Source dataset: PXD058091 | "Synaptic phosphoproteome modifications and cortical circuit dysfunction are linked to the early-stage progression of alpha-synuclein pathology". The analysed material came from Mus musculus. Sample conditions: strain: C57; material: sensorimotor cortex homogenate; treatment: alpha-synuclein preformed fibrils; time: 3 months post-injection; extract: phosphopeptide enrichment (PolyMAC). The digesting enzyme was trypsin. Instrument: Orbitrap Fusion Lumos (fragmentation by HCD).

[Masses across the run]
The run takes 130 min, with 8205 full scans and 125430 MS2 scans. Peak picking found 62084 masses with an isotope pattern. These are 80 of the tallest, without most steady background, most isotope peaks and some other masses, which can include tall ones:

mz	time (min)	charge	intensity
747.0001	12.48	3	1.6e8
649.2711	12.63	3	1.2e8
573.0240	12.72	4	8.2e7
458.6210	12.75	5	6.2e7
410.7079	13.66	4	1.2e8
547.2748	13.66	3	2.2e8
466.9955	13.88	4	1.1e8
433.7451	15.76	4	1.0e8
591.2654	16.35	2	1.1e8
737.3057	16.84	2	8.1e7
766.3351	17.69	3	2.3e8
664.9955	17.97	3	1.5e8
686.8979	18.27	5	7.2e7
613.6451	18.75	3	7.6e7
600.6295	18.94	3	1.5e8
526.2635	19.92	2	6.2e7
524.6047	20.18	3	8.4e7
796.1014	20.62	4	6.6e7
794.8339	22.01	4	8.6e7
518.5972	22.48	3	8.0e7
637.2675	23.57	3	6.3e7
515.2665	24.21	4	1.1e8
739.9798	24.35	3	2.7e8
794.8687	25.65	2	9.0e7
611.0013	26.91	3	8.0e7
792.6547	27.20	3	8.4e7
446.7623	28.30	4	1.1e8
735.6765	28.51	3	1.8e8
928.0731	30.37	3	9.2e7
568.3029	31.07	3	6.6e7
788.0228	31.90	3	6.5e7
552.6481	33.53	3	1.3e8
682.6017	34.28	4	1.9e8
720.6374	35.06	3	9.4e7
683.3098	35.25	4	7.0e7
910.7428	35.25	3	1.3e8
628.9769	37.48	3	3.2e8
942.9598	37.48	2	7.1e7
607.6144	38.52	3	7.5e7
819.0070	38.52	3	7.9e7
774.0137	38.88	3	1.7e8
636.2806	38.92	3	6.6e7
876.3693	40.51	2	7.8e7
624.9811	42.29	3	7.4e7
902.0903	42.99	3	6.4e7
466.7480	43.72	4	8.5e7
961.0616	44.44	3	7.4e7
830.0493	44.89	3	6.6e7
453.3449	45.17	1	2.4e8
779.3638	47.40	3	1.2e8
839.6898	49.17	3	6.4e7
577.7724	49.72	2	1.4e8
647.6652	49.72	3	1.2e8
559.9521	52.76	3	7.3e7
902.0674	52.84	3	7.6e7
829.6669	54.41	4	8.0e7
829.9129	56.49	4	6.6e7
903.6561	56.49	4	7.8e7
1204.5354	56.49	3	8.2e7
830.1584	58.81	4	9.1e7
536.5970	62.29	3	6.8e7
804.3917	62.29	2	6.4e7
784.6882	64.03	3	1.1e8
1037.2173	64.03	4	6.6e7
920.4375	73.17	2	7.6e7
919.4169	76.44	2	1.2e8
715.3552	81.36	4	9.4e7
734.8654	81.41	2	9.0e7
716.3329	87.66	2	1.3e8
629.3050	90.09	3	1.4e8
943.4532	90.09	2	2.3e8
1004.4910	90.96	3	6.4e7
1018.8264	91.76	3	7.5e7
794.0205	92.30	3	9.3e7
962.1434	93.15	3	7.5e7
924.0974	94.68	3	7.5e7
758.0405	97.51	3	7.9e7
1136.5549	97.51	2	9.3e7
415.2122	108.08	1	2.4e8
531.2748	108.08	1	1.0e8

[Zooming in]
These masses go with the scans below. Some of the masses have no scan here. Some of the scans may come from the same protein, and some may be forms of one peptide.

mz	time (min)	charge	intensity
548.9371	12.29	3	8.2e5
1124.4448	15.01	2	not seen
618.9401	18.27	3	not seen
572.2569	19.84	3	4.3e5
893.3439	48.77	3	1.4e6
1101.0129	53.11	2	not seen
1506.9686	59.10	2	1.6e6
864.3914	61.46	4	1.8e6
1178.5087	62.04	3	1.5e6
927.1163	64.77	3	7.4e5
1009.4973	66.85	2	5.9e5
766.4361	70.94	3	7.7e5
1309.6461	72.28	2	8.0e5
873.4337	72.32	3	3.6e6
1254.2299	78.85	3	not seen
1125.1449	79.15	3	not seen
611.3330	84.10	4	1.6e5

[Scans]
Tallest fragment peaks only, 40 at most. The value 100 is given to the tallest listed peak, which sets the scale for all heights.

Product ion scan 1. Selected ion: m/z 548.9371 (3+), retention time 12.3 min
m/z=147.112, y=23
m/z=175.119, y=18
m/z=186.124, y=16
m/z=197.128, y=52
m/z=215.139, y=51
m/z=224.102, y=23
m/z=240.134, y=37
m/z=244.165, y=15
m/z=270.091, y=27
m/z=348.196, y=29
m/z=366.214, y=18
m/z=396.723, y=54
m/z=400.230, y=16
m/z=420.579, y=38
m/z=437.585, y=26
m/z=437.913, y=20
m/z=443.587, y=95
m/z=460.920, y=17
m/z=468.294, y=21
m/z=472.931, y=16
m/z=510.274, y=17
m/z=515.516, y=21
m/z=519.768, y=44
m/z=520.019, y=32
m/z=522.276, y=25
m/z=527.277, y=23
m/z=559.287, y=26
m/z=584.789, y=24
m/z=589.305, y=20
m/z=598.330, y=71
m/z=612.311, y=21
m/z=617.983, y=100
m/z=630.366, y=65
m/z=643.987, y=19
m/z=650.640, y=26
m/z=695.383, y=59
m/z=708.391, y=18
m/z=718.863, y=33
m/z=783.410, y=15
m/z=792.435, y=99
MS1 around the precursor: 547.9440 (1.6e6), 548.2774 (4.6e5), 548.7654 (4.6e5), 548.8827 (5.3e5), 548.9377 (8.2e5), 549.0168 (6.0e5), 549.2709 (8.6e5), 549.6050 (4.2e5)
Best candidate: MSS(+79.97)PGGKKPPPTPQR
Posterior probability: 80%
Alternatives: MS(+79.97)SPGGKKPPPTPQR (20%)
The peaks do not settle the modification site.
Ions assigned (top candidate): 175.12 (y1), 400.23 (y3), 598.33 (y5), 695.38 (y6), 348.20 (y6^2), 792.44 (y7), 396.72 (y7^2), 630.37 (y12^2), 420.58 (y12^3), 708.39 (y14-H3PO4^2), 468.29 (internal PGGKK)

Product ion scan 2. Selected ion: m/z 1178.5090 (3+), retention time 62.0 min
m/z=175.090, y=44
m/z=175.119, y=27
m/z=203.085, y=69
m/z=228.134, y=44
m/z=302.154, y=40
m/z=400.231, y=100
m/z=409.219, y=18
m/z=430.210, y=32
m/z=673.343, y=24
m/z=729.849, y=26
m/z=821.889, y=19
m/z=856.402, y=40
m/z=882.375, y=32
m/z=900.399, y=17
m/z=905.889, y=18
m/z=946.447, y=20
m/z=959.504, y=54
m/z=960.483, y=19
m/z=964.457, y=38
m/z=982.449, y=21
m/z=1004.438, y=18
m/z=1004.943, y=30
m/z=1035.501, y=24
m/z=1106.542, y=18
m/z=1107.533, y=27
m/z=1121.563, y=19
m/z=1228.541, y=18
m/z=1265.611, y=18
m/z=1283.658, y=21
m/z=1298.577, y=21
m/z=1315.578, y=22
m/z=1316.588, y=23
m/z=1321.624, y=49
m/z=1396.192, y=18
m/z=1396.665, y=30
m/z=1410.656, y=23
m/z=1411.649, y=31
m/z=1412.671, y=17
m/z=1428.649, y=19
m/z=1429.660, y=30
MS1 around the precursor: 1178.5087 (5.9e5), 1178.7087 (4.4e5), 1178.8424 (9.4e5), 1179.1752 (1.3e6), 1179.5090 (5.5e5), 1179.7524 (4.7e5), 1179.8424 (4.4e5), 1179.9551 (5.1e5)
Best candidate: AMVQVSDQTMHSIPTS(+79.97)PSHGSAAAYQGFS(+79.97)PQR
Posterior probability: 75%
Alternatives: AMVQVSDQTMHSIPT(+79.97)SPSHGSAAAYQGFS(+79.97)PQR (10%)
The peaks do not settle the modification site.
Ions assigned (top candidate): 175.12 (y1), 400.23 (y3), 203.09 (b2), 302.15 (b3), 430.21 (b4), 1228.54 (b11), 1315.58 (b12), 1428.65 (b13), 673.34 (y6-H3PO4), 964.46 (y8-H3PO4), 1035.50 (y9-H3PO4), 1106.54 (y10-H3PO4), 1321.62 (y13-H3PO4), 729.85 (y14-H3PO4^2), 821.89 (y16-H3PO4^2), 1004.44 (y19-H3PO4^2), 1410.66 (b13-H2O), 1411.65 (b13-NH3), 175.09 (a2), 228.13 (internal VQ), 1004.94 (y19-H3PO4^2 isotope), 1316.59 (b12 isotope), 1429.66 (b13 isotope)

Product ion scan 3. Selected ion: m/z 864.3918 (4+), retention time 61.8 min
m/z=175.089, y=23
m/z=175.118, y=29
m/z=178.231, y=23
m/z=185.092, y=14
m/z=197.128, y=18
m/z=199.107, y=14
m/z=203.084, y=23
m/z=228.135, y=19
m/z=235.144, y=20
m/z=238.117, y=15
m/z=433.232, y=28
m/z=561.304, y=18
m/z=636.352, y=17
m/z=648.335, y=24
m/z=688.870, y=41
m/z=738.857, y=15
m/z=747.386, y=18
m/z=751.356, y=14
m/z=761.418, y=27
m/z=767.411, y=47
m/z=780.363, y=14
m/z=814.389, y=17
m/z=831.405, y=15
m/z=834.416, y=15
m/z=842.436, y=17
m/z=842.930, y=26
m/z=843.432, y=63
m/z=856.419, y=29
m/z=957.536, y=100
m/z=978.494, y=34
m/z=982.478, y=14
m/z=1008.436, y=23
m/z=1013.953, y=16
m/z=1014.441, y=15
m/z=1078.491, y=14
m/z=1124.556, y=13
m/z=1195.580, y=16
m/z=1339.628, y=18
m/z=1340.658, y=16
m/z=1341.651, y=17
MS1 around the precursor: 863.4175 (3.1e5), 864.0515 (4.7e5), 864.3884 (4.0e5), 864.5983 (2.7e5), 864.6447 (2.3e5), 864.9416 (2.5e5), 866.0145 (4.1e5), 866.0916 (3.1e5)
Best candidate: AMVQVSDQTMHSIPTS(+79.97)PSHGSAAAYQGFSPQR isolated at M+1
Posterior probability: 30%
Alternatives: AMVQVSDQTMHS(+79.97)IPTSPSHGSAAAYQGFSPQR isolated at M+1 (10%); AMVQVS(+79.97)DQTMHSIPTSPSHGSAAAYQGFSPQR isolated at M+1 (10%); AMVQVSDQTMHSIPT(+79.97)SPSHGSAAAYQGFSPQR isolated at M+1 (5%); something else (45%)
The peaks do not settle the modification site.
Ions assigned (top candidate): 175.12 (y1), 982.48 (y8), 1124.56 (y10), 1195.58 (y11), 1339.63 (y13), 738.86 (y14^2), 203.08 (b2), 175.09 (a2)

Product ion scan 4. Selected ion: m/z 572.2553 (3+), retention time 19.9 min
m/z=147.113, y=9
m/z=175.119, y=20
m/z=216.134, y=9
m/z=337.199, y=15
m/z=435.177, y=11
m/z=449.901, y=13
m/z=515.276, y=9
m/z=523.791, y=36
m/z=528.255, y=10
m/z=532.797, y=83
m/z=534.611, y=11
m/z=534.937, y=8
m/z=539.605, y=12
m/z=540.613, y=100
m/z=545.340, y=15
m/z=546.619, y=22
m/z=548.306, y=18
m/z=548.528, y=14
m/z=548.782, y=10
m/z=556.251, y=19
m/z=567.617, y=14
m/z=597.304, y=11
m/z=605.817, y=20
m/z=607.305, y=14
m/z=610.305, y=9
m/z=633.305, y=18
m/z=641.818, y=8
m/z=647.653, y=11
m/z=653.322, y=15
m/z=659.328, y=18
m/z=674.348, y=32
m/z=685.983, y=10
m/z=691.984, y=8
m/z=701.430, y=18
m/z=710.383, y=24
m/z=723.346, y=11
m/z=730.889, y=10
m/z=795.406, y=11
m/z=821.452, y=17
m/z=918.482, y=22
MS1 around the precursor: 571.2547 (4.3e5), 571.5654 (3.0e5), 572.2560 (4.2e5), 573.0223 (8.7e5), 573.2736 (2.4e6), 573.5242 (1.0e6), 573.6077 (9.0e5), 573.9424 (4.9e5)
Best candidate: QTSSS(+79.97)PEGC(+57.02)GVEIKR
Posterior probability: 85%
Alternatives: something else (15%)
Ions assigned: 175.12 (y1), 545.34 (y4), 701.43 (y6), 918.48 (y8), 607.31 (y11-H3PO4^2), 539.61 (precursor-H3PO4^3)

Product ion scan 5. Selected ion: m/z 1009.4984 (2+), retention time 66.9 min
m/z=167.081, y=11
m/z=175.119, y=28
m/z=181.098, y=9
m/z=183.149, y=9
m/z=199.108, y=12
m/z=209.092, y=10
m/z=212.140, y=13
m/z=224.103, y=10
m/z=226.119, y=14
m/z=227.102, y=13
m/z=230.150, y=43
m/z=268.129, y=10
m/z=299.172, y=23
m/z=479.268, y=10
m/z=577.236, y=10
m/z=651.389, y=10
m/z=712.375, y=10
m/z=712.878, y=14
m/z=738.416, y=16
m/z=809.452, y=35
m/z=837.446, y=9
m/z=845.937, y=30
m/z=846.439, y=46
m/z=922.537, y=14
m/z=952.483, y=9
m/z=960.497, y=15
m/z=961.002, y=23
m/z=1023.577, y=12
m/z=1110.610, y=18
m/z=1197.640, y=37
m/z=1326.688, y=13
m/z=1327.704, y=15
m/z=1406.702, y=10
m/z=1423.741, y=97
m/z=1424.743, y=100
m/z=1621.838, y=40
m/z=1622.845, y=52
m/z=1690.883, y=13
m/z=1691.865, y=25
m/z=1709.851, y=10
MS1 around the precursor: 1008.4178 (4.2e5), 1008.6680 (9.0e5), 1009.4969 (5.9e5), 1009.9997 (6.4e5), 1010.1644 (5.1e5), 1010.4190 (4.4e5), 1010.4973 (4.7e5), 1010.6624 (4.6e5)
Best candidate: TKS(+79.97)PTPESSTIASYVTLR
Posterior probability: 99%
Ions assigned: 175.12 (y1), 651.39 (y5), 738.42 (y6), 809.45 (y7), 922.54 (y8), 1023.58 (y9), 1110.61 (y10), 1197.64 (y11), 1326.69 (y12), 1423.74 (y13), 712.38 (y13^2), 1621.84 (y15), 230.15 (b2), 1406.70 (y13-NH3), 1690.88 (y16-H3PO4), 845.94 (y16-H3PO4^2), 212.14 (b2-H2O), 299.17 (b3-H3PO4), 577.24 (b5-H2O), 960.50 (precursor-H3PO4^2), 181.10 (internal PT-H2O), 199.11 (internal PT), 209.09 (internal PE-H2O), 227.10 (internal PE), 712.88 (y13^2 isotope), 846.44 (y16-H3PO4^2 isotope), 961.00 (precursor-H3PO4^2 isotope), 1424.74 (y13 isotope), 1622.85 (y15 isotope)

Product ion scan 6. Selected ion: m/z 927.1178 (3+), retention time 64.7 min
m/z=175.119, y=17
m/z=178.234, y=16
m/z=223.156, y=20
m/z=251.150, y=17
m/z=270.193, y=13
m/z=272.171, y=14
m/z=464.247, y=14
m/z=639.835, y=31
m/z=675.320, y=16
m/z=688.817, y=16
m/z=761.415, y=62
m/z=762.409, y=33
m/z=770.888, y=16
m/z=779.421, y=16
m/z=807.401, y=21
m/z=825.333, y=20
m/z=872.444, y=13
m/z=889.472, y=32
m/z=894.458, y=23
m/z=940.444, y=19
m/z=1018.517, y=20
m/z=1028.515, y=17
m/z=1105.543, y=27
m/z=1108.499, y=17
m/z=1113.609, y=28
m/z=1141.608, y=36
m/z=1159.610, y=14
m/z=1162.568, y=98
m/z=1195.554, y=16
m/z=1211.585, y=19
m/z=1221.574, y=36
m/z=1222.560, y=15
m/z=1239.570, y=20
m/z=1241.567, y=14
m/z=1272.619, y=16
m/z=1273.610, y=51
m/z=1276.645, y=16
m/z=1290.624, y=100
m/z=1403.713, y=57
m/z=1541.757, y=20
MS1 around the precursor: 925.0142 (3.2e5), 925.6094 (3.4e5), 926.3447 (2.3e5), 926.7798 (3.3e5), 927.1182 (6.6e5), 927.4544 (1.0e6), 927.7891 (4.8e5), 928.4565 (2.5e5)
Best candidate: LRS(+79.97)MQELSTLHIQGSEQPSLTTSR
Posterior probability: 95%
Ions assigned: 175.12 (y1), 464.25 (y4), 761.42 (y7), 889.47 (y8), 1018.52 (y9), 1105.54 (y10), 1162.57 (y11), 1290.62 (y12), 1403.71 (y13), 770.89 (y14^2), 270.19 (b2), 825.33 (b6), 1239.57 (b10), 688.82 (b11^2), 872.44 (y8-NH3), 1272.62 (y12-H2O), 1273.61 (y12-NH3), 1028.52 (b9-H3PO4), 1141.61 (b10-H3PO4), 1221.57 (b10-H2O), 1222.56 (b10-NH3), 639.84 (b11-H3PO4^2), 1211.59 (a10), 894.46 (precursor-H3PO4^3), 223.16 (internal LH-CO), 251.15 (internal LH)

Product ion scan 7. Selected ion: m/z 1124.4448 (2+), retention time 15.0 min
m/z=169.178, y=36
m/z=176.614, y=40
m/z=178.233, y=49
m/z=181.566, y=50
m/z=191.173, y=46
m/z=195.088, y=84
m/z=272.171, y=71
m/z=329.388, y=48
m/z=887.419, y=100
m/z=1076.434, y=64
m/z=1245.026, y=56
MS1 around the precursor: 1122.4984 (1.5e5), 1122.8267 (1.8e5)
Best candidate: GHPSAGAEEEGGS(+79.97)DGSAAEAEPR
Posterior probability: 35%
Alternatives: GHPS(+79.97)AGAEEEGGSDGSAAEAEPR (25%); something else (40%)
The peaks do not settle the modification site.
Ions assigned (top candidate): 272.17 (y2), 887.42 (y9), 195.09 (b2)

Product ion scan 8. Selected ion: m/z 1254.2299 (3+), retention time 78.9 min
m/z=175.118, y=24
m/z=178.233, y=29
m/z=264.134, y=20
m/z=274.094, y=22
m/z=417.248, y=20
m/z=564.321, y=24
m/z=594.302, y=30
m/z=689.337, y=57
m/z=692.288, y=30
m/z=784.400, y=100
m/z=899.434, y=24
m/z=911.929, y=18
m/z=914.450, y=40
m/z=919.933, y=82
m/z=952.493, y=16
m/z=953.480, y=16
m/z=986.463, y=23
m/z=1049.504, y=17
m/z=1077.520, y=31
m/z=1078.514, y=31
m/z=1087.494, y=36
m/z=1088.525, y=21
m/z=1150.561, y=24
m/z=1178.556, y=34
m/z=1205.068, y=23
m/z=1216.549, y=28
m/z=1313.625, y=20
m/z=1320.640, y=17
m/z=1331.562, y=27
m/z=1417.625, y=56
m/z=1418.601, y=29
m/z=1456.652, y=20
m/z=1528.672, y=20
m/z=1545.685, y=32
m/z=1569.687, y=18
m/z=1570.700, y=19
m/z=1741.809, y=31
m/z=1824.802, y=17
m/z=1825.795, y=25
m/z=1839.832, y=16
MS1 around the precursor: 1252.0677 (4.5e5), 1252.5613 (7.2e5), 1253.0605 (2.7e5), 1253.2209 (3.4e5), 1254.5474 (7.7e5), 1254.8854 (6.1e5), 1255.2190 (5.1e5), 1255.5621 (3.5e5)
Best candidate: RPYTGNPQYTYNNWSPPVQSNET(+79.97)SN(+0.98)GYFLER
Posterior probability: 80%
Alternatives: something else (20%)
Ions assigned: 175.12 (y1), 417.25 (y3), 564.32 (y4), 784.40 (y6), 899.43 (y7), 986.46 (y8), 689.34 (b6), 914.45 (b8), 1077.52 (b9), 1178.56 (b10), 1569.69 (b13), 1824.80 (b15-H2O), 1825.80 (b15-NH3), 1150.56 (a10), 1078.51 (b9 isotope), 1570.70 (b13 isotope)

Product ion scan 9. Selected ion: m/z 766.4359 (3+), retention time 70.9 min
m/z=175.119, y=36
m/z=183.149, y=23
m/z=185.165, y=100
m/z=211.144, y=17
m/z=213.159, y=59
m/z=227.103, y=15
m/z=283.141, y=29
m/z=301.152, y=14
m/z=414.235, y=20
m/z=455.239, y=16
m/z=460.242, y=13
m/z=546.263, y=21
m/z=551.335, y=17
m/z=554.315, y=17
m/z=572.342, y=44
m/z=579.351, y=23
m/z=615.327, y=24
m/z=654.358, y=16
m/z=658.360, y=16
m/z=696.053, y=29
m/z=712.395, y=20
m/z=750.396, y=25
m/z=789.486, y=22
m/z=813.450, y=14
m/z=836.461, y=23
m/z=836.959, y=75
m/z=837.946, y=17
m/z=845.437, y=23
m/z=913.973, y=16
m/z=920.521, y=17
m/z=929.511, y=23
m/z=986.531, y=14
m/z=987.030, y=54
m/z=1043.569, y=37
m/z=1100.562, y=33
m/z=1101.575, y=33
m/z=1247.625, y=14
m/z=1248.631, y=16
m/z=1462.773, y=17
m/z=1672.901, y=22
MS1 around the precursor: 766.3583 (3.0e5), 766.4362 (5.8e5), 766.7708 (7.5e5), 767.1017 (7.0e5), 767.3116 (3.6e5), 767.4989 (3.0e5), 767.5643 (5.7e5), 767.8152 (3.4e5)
Best candidate: LVINGKPITIFQ(+0.98)ERDPTNIK
Posterior probability: 80%
Alternatives: something else (20%)
Ions assigned: 572.34 (y5), 1101.58 (y9), 1248.63 (y10), 1462.77 (y12), 1672.90 (y14), 836.96 (y14^2), 929.51 (y16^2), 986.53 (y17^2), 213.16 (b2), 920.52 (y16-H2O^2), 185.17 (a2)

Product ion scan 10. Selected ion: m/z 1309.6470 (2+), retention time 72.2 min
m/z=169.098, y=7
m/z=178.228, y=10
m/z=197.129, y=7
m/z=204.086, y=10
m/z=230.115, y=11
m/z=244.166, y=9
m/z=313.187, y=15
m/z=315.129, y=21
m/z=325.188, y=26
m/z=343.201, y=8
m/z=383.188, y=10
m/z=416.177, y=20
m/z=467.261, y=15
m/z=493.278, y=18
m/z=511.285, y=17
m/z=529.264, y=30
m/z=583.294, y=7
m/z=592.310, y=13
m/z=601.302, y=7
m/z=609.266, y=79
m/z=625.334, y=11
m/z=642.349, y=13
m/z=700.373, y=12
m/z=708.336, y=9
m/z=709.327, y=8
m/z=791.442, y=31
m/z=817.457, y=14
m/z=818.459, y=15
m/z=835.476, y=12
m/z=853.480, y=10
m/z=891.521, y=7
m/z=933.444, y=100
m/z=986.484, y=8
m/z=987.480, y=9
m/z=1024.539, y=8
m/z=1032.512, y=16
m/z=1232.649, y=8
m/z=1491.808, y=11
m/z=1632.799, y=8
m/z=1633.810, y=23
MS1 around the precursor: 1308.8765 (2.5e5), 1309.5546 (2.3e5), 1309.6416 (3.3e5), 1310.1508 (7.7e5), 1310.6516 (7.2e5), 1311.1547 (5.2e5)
Best candidate: LTQADISEQPAMTTVVPQVPTS(+79.97)PK
Posterior probability: 90%
Ions assigned: 244.17 (y2), 609.27 (y5), 708.34 (y6), 933.44 (y8), 1032.51 (y9), 1232.65 (y11), 1632.80 (y15), 343.20 (b3), 529.26 (b5), 642.35 (b6), 986.48 (b9), 313.19 (y3-H3PO4), 511.29 (y5-H3PO4), 835.48 (y8-H3PO4), 197.13 (b2-H2O), 325.19 (b3-H2O), 169.10 (internal PA), 230.12 (internal TQ), 315.13 (internal QAD), 416.18 (internal TQAD), 601.30 (internal PAMTTV), 987.48 (b9 isotope)

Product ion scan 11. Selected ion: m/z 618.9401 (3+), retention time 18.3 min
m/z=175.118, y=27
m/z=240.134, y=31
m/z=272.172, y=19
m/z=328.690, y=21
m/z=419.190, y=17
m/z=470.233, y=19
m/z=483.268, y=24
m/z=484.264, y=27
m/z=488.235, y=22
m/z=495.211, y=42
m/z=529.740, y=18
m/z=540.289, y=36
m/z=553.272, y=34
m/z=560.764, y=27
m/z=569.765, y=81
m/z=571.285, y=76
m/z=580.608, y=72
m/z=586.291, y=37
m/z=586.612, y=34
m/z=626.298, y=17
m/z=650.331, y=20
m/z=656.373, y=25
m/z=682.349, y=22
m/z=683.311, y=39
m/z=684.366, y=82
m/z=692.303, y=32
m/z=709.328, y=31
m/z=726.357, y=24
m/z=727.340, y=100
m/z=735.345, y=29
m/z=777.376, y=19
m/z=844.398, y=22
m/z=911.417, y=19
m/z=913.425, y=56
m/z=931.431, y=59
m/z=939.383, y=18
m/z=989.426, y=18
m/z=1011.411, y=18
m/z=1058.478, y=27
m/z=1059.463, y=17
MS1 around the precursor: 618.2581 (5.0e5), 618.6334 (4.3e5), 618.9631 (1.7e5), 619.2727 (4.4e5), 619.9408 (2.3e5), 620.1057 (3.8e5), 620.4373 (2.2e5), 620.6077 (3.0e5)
Best candidate: TRPESIC(+57.02)SVTSS(+79.97)GHEK
Posterior probability: 50%
Alternatives: TRPESIC(+57.02)SVTS(+79.97)SGHEK (35%); TRPESIC(+57.02)SVT(+79.97)SSGHEK (5%)
The peaks do not settle the modification site.
Ions assigned (top candidate): 470.23 (y4), 1011.41 (y9), 571.29 (b5), 684.37 (b6), 844.40 (b7), 931.43 (b8), 626.30 (y6-H3PO4), 727.34 (y7-H3PO4), 553.27 (b5-H2O), 913.43 (b8-H2O), 656.37 (a6)

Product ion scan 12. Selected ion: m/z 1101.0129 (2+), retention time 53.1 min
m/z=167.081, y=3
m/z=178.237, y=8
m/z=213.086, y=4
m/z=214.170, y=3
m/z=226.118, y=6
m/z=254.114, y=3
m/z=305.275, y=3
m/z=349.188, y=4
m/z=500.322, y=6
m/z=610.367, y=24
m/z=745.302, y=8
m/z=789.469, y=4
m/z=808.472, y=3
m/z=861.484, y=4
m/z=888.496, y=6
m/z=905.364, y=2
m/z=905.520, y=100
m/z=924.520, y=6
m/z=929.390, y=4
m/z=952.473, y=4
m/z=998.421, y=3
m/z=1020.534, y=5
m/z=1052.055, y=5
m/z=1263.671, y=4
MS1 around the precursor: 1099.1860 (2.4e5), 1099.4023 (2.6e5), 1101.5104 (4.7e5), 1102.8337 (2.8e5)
Best candidate: SLS(+79.97)PSPDSSTAADPPTPPQLR
Posterior probability: 30%
Alternatives: SLSPS(+79.97)PDSSTAADPPTPPQLR (25%); SLSPSPDSS(+79.97)TAADPPTPPQLR (15%); SLSPSPDS(+79.97)STAADPPTPPQLR (10%); something else (20%)
The peaks do not settle the modification site.
Ions assigned (top candidate): 610.37 (y5), 808.47 (y7), 905.52 (y8), 1263.67 (y12), 888.50 (y8-NH3), 213.09 (internal PD), 226.12 (internal PQ)

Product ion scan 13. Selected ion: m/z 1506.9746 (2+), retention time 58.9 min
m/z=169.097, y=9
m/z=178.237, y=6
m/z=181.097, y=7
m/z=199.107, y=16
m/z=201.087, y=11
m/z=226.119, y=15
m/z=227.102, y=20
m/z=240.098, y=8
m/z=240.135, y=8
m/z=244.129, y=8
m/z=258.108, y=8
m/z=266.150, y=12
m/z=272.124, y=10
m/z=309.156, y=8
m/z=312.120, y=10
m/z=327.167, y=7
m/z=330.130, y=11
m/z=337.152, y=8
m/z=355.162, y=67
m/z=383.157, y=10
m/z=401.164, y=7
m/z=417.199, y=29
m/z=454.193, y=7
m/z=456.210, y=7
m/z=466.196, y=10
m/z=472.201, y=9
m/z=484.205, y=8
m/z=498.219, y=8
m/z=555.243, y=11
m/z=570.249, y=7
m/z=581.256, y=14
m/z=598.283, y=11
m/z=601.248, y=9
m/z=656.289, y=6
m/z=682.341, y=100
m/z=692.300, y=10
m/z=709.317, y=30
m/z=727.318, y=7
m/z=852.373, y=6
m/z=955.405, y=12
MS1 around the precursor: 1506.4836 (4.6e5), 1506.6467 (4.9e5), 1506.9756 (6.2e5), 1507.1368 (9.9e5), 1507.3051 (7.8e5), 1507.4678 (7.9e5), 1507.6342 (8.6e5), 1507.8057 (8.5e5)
Best candidate: unassigned

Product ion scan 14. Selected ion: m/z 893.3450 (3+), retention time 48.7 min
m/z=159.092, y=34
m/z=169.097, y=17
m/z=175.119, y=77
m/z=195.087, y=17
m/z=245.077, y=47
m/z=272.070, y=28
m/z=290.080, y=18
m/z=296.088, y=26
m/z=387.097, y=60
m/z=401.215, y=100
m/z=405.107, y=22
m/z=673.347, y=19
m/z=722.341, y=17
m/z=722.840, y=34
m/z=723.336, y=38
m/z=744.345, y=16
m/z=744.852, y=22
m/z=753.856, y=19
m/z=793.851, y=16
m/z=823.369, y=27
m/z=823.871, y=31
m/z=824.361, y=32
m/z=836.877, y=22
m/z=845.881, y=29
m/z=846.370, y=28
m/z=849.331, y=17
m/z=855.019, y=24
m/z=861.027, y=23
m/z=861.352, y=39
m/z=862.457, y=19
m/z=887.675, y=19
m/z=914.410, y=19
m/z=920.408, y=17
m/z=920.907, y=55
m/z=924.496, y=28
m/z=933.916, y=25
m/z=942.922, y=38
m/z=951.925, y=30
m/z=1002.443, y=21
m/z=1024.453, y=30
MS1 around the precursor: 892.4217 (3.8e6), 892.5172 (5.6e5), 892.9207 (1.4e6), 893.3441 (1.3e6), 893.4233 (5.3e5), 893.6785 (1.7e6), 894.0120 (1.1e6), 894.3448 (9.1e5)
Best candidate: EC(+57.02)DEYGHSDSC(+57.02)WMPVRTS(+79.97)PER
Posterior probability: 55%
Alternatives: EC(+57.02)DEYGHSDS(+79.97)C(+57.02)WMPVRTSPER (25%); EC(+57.02)DEYGHSDSC(+57.02)WMPVRT(+79.97)SPER (5%); something else (15%)
The peaks do not settle the modification site.
Ions assigned (top candidate): 175.12 (y1), 401.22 (y3), 290.08 (b2), 405.11 (b3), 744.35 (y12-H3PO4^2), 272.07 (b2-H2O), 387.10 (b3-H2O), 887.68 (precursor-NH3^3), 159.09 (imm W), 744.85 (y12-H3PO4^2 isotope)

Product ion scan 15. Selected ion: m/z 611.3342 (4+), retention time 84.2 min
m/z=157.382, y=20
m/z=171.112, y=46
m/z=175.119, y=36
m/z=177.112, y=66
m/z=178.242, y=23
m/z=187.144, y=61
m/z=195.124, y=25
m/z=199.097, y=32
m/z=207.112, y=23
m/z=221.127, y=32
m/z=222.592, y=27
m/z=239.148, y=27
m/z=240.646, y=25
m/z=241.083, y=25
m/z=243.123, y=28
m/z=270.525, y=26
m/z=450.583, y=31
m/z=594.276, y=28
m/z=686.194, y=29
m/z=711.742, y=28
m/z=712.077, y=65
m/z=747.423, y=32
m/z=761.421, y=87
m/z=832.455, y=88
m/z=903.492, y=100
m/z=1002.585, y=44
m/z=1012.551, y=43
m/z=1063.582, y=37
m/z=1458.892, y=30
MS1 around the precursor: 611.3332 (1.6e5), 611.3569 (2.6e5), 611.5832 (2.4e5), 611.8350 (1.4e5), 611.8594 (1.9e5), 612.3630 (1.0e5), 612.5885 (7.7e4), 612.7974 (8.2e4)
Best candidate: VAFTGSTEVGHLIQVAAGSSNLKR
Posterior probability: 90%
Ions assigned: 175.12 (y1), 761.42 (y7), 832.46 (y8), 903.49 (y9), 1002.59 (y10), 747.42 (y14^2), 1012.55 (y20^2), 171.11 (b2)

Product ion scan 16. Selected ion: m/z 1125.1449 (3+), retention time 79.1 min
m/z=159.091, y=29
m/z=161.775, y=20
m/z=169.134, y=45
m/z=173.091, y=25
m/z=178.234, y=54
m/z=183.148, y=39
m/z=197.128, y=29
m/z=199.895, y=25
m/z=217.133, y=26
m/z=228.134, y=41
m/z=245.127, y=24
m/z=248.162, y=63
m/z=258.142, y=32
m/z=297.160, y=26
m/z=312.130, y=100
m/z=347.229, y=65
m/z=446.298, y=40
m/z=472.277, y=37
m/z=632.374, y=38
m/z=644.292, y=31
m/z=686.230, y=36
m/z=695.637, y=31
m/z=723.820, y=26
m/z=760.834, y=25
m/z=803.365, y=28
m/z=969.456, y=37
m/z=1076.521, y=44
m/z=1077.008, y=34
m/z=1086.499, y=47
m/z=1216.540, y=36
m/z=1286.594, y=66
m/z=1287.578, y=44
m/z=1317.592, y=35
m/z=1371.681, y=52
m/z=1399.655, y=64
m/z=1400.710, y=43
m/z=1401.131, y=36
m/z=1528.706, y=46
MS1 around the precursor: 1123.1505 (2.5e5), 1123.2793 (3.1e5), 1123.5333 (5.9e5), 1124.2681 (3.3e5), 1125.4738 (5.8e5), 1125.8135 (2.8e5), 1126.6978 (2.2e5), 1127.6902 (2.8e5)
Best candidate: MGPFVERGPDEAIEDGEEGS(+79.97)EDDAEWVVTK
Posterior probability: 90%
Ions assigned: 248.16 (y2), 347.23 (y3), 446.30 (y4), 632.37 (y5), 1086.50 (b10), 1286.59 (b12), 1399.66 (b13), 1528.71 (b14), 1317.59 (y12-H3PO4), 723.82 (y13-H3PO4^2), 159.09 (imm W)

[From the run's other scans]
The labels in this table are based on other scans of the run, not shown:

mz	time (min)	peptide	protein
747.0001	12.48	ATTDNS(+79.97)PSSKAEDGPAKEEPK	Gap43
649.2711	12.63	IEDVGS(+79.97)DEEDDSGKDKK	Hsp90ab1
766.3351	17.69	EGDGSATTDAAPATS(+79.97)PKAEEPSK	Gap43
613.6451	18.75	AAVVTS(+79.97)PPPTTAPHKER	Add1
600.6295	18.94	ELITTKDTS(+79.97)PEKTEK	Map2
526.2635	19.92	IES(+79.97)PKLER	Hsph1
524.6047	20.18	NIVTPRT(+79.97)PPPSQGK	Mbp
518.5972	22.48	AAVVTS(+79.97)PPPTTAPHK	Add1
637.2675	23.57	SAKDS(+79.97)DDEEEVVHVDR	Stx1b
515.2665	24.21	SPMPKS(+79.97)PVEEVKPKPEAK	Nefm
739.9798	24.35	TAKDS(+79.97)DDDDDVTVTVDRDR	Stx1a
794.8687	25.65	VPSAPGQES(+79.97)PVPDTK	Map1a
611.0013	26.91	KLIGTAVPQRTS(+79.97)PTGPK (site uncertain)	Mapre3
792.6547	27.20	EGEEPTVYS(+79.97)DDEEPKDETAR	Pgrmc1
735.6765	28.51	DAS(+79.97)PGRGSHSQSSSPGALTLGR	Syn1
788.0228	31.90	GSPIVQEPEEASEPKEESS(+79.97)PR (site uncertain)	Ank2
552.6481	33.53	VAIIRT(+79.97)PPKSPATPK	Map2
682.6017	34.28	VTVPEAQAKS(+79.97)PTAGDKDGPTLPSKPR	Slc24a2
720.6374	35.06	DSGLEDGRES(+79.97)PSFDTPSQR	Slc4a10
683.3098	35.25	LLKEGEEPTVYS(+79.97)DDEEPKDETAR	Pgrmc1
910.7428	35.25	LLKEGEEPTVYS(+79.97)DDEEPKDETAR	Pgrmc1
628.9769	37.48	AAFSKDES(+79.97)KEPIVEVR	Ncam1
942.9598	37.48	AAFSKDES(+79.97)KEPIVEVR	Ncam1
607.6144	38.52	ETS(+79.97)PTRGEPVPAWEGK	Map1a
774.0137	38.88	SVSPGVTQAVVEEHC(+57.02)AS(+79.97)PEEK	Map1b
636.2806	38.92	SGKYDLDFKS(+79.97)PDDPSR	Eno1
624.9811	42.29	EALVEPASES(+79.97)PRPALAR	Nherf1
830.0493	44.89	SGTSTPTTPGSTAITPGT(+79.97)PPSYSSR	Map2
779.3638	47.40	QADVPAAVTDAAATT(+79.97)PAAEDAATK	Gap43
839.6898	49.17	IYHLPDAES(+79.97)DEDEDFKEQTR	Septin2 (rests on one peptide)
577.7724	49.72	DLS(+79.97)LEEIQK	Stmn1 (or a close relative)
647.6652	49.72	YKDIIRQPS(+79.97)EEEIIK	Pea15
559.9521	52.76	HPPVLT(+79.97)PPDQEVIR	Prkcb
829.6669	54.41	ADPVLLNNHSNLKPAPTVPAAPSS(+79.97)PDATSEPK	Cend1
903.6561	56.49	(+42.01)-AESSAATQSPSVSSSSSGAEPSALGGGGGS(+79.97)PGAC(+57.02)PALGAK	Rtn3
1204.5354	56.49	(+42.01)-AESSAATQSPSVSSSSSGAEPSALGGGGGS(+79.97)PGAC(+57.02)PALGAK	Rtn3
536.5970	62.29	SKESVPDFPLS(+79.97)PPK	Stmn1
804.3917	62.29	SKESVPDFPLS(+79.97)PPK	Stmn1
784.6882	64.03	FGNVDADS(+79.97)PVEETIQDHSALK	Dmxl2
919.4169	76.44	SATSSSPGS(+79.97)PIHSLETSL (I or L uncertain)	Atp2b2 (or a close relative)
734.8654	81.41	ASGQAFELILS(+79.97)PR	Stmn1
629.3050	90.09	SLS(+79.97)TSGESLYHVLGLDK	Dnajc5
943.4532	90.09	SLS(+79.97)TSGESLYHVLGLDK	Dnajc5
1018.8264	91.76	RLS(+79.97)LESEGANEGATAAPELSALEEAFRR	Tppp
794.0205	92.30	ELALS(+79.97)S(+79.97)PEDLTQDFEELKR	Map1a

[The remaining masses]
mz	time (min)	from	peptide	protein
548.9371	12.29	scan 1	MSS(+79.97)PGGKKPPPTPQR (site uncertain)	Raph1
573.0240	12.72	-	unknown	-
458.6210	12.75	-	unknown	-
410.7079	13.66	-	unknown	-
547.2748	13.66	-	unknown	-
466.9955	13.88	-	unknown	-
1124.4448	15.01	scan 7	GHPSAGAEEEGGS(+79.97)DGSAAEAEPR (only a guess)	Eif3b, if the peptide is right
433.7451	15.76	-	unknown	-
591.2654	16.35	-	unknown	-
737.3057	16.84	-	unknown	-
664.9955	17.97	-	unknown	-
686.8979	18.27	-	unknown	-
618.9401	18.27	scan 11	TRPESIC(+57.02)SVTSS(+79.97)GHEK (site uncertain)	Plekha5
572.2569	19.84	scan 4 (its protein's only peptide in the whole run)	QTSSS(+79.97)PEGC(+57.02)GVEIKR	Ercc4 (rests on one peptide)
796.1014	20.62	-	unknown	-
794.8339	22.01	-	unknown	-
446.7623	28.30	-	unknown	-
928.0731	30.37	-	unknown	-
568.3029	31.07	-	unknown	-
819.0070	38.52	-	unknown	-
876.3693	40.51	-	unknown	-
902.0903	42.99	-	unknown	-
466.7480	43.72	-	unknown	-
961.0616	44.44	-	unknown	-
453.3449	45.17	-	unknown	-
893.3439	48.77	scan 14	EC(+57.02)DEYGHSDSC(+57.02)WMPVRTS(+79.97)PER (site uncertain)	Pcdh7
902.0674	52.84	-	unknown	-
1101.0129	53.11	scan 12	SLS(+79.97)PSPDSSTAADPPTPPQLR (only a guess)	Plekha5, if the peptide is right
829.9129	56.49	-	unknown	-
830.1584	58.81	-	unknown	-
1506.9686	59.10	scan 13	unknown	-
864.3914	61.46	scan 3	AMVQVSDQTMHSIPTS(+79.97)PSHGSAAAYQGFSPQR isolated at M+1 (only a guess)	Plekha5, if the peptide is right
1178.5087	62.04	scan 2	AMVQVSDQTMHSIPTS(+79.97)PSHGSAAAYQGFS(+79.97)PQR (site uncertain)	Plekha5
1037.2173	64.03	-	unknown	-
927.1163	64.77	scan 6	LRS(+79.97)MQELSTLHIQGSEQPSLTTSR	Kcnd3
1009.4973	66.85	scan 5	TKS(+79.97)PTPESSTIASYVTLR	Plekha5
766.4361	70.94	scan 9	LVINGKPITIFQ(+0.98)ERDPTNIK (uncertain)	Gapdh, if the peptide is right
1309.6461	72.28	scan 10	LTQADISEQPAMTTVVPQVPTS(+79.97)PK	Raph1
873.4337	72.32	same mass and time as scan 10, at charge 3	LTQADISEQPAMTTVVPQVPTS(+79.97)PK	Raph1
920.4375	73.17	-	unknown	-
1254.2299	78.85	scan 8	RPYTGNPQYTYNNWSPPVQSNET(+79.97)SN(+0.98)GYFLER (uncertain)	Usp9x, if the peptide is right
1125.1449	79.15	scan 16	MGPFVERGPDEAIEDGEEGS(+79.97)EDDAEWVVTK	Ehd2
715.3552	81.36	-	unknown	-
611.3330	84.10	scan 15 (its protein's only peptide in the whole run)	VAFTGSTEVGHLIQVAAGSSNLKR	Aldh2 (rests on one peptide)
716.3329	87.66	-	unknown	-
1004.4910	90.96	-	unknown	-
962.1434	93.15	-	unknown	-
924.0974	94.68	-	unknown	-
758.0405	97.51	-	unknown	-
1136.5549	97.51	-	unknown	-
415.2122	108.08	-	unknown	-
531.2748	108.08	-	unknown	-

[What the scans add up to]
- Scans 1 and 10: 2 peptides of Ras association (RalGDS/AF-6) and pleckstrin homology domains 1 (Raph1, F2Z3U3). These scans cover residues 978-992 and 1148-1171 of its 1266 residues.
- Scans 2, 5 and 11: 3 peptides of Pleckstrin homology domain containing, family A member 5 (Plekha5, E9Q6H8). These scans cover residues 474-489, 535-566 and 1018-1035 of its 1269 residues. Scans 3 and 12 may belong here too.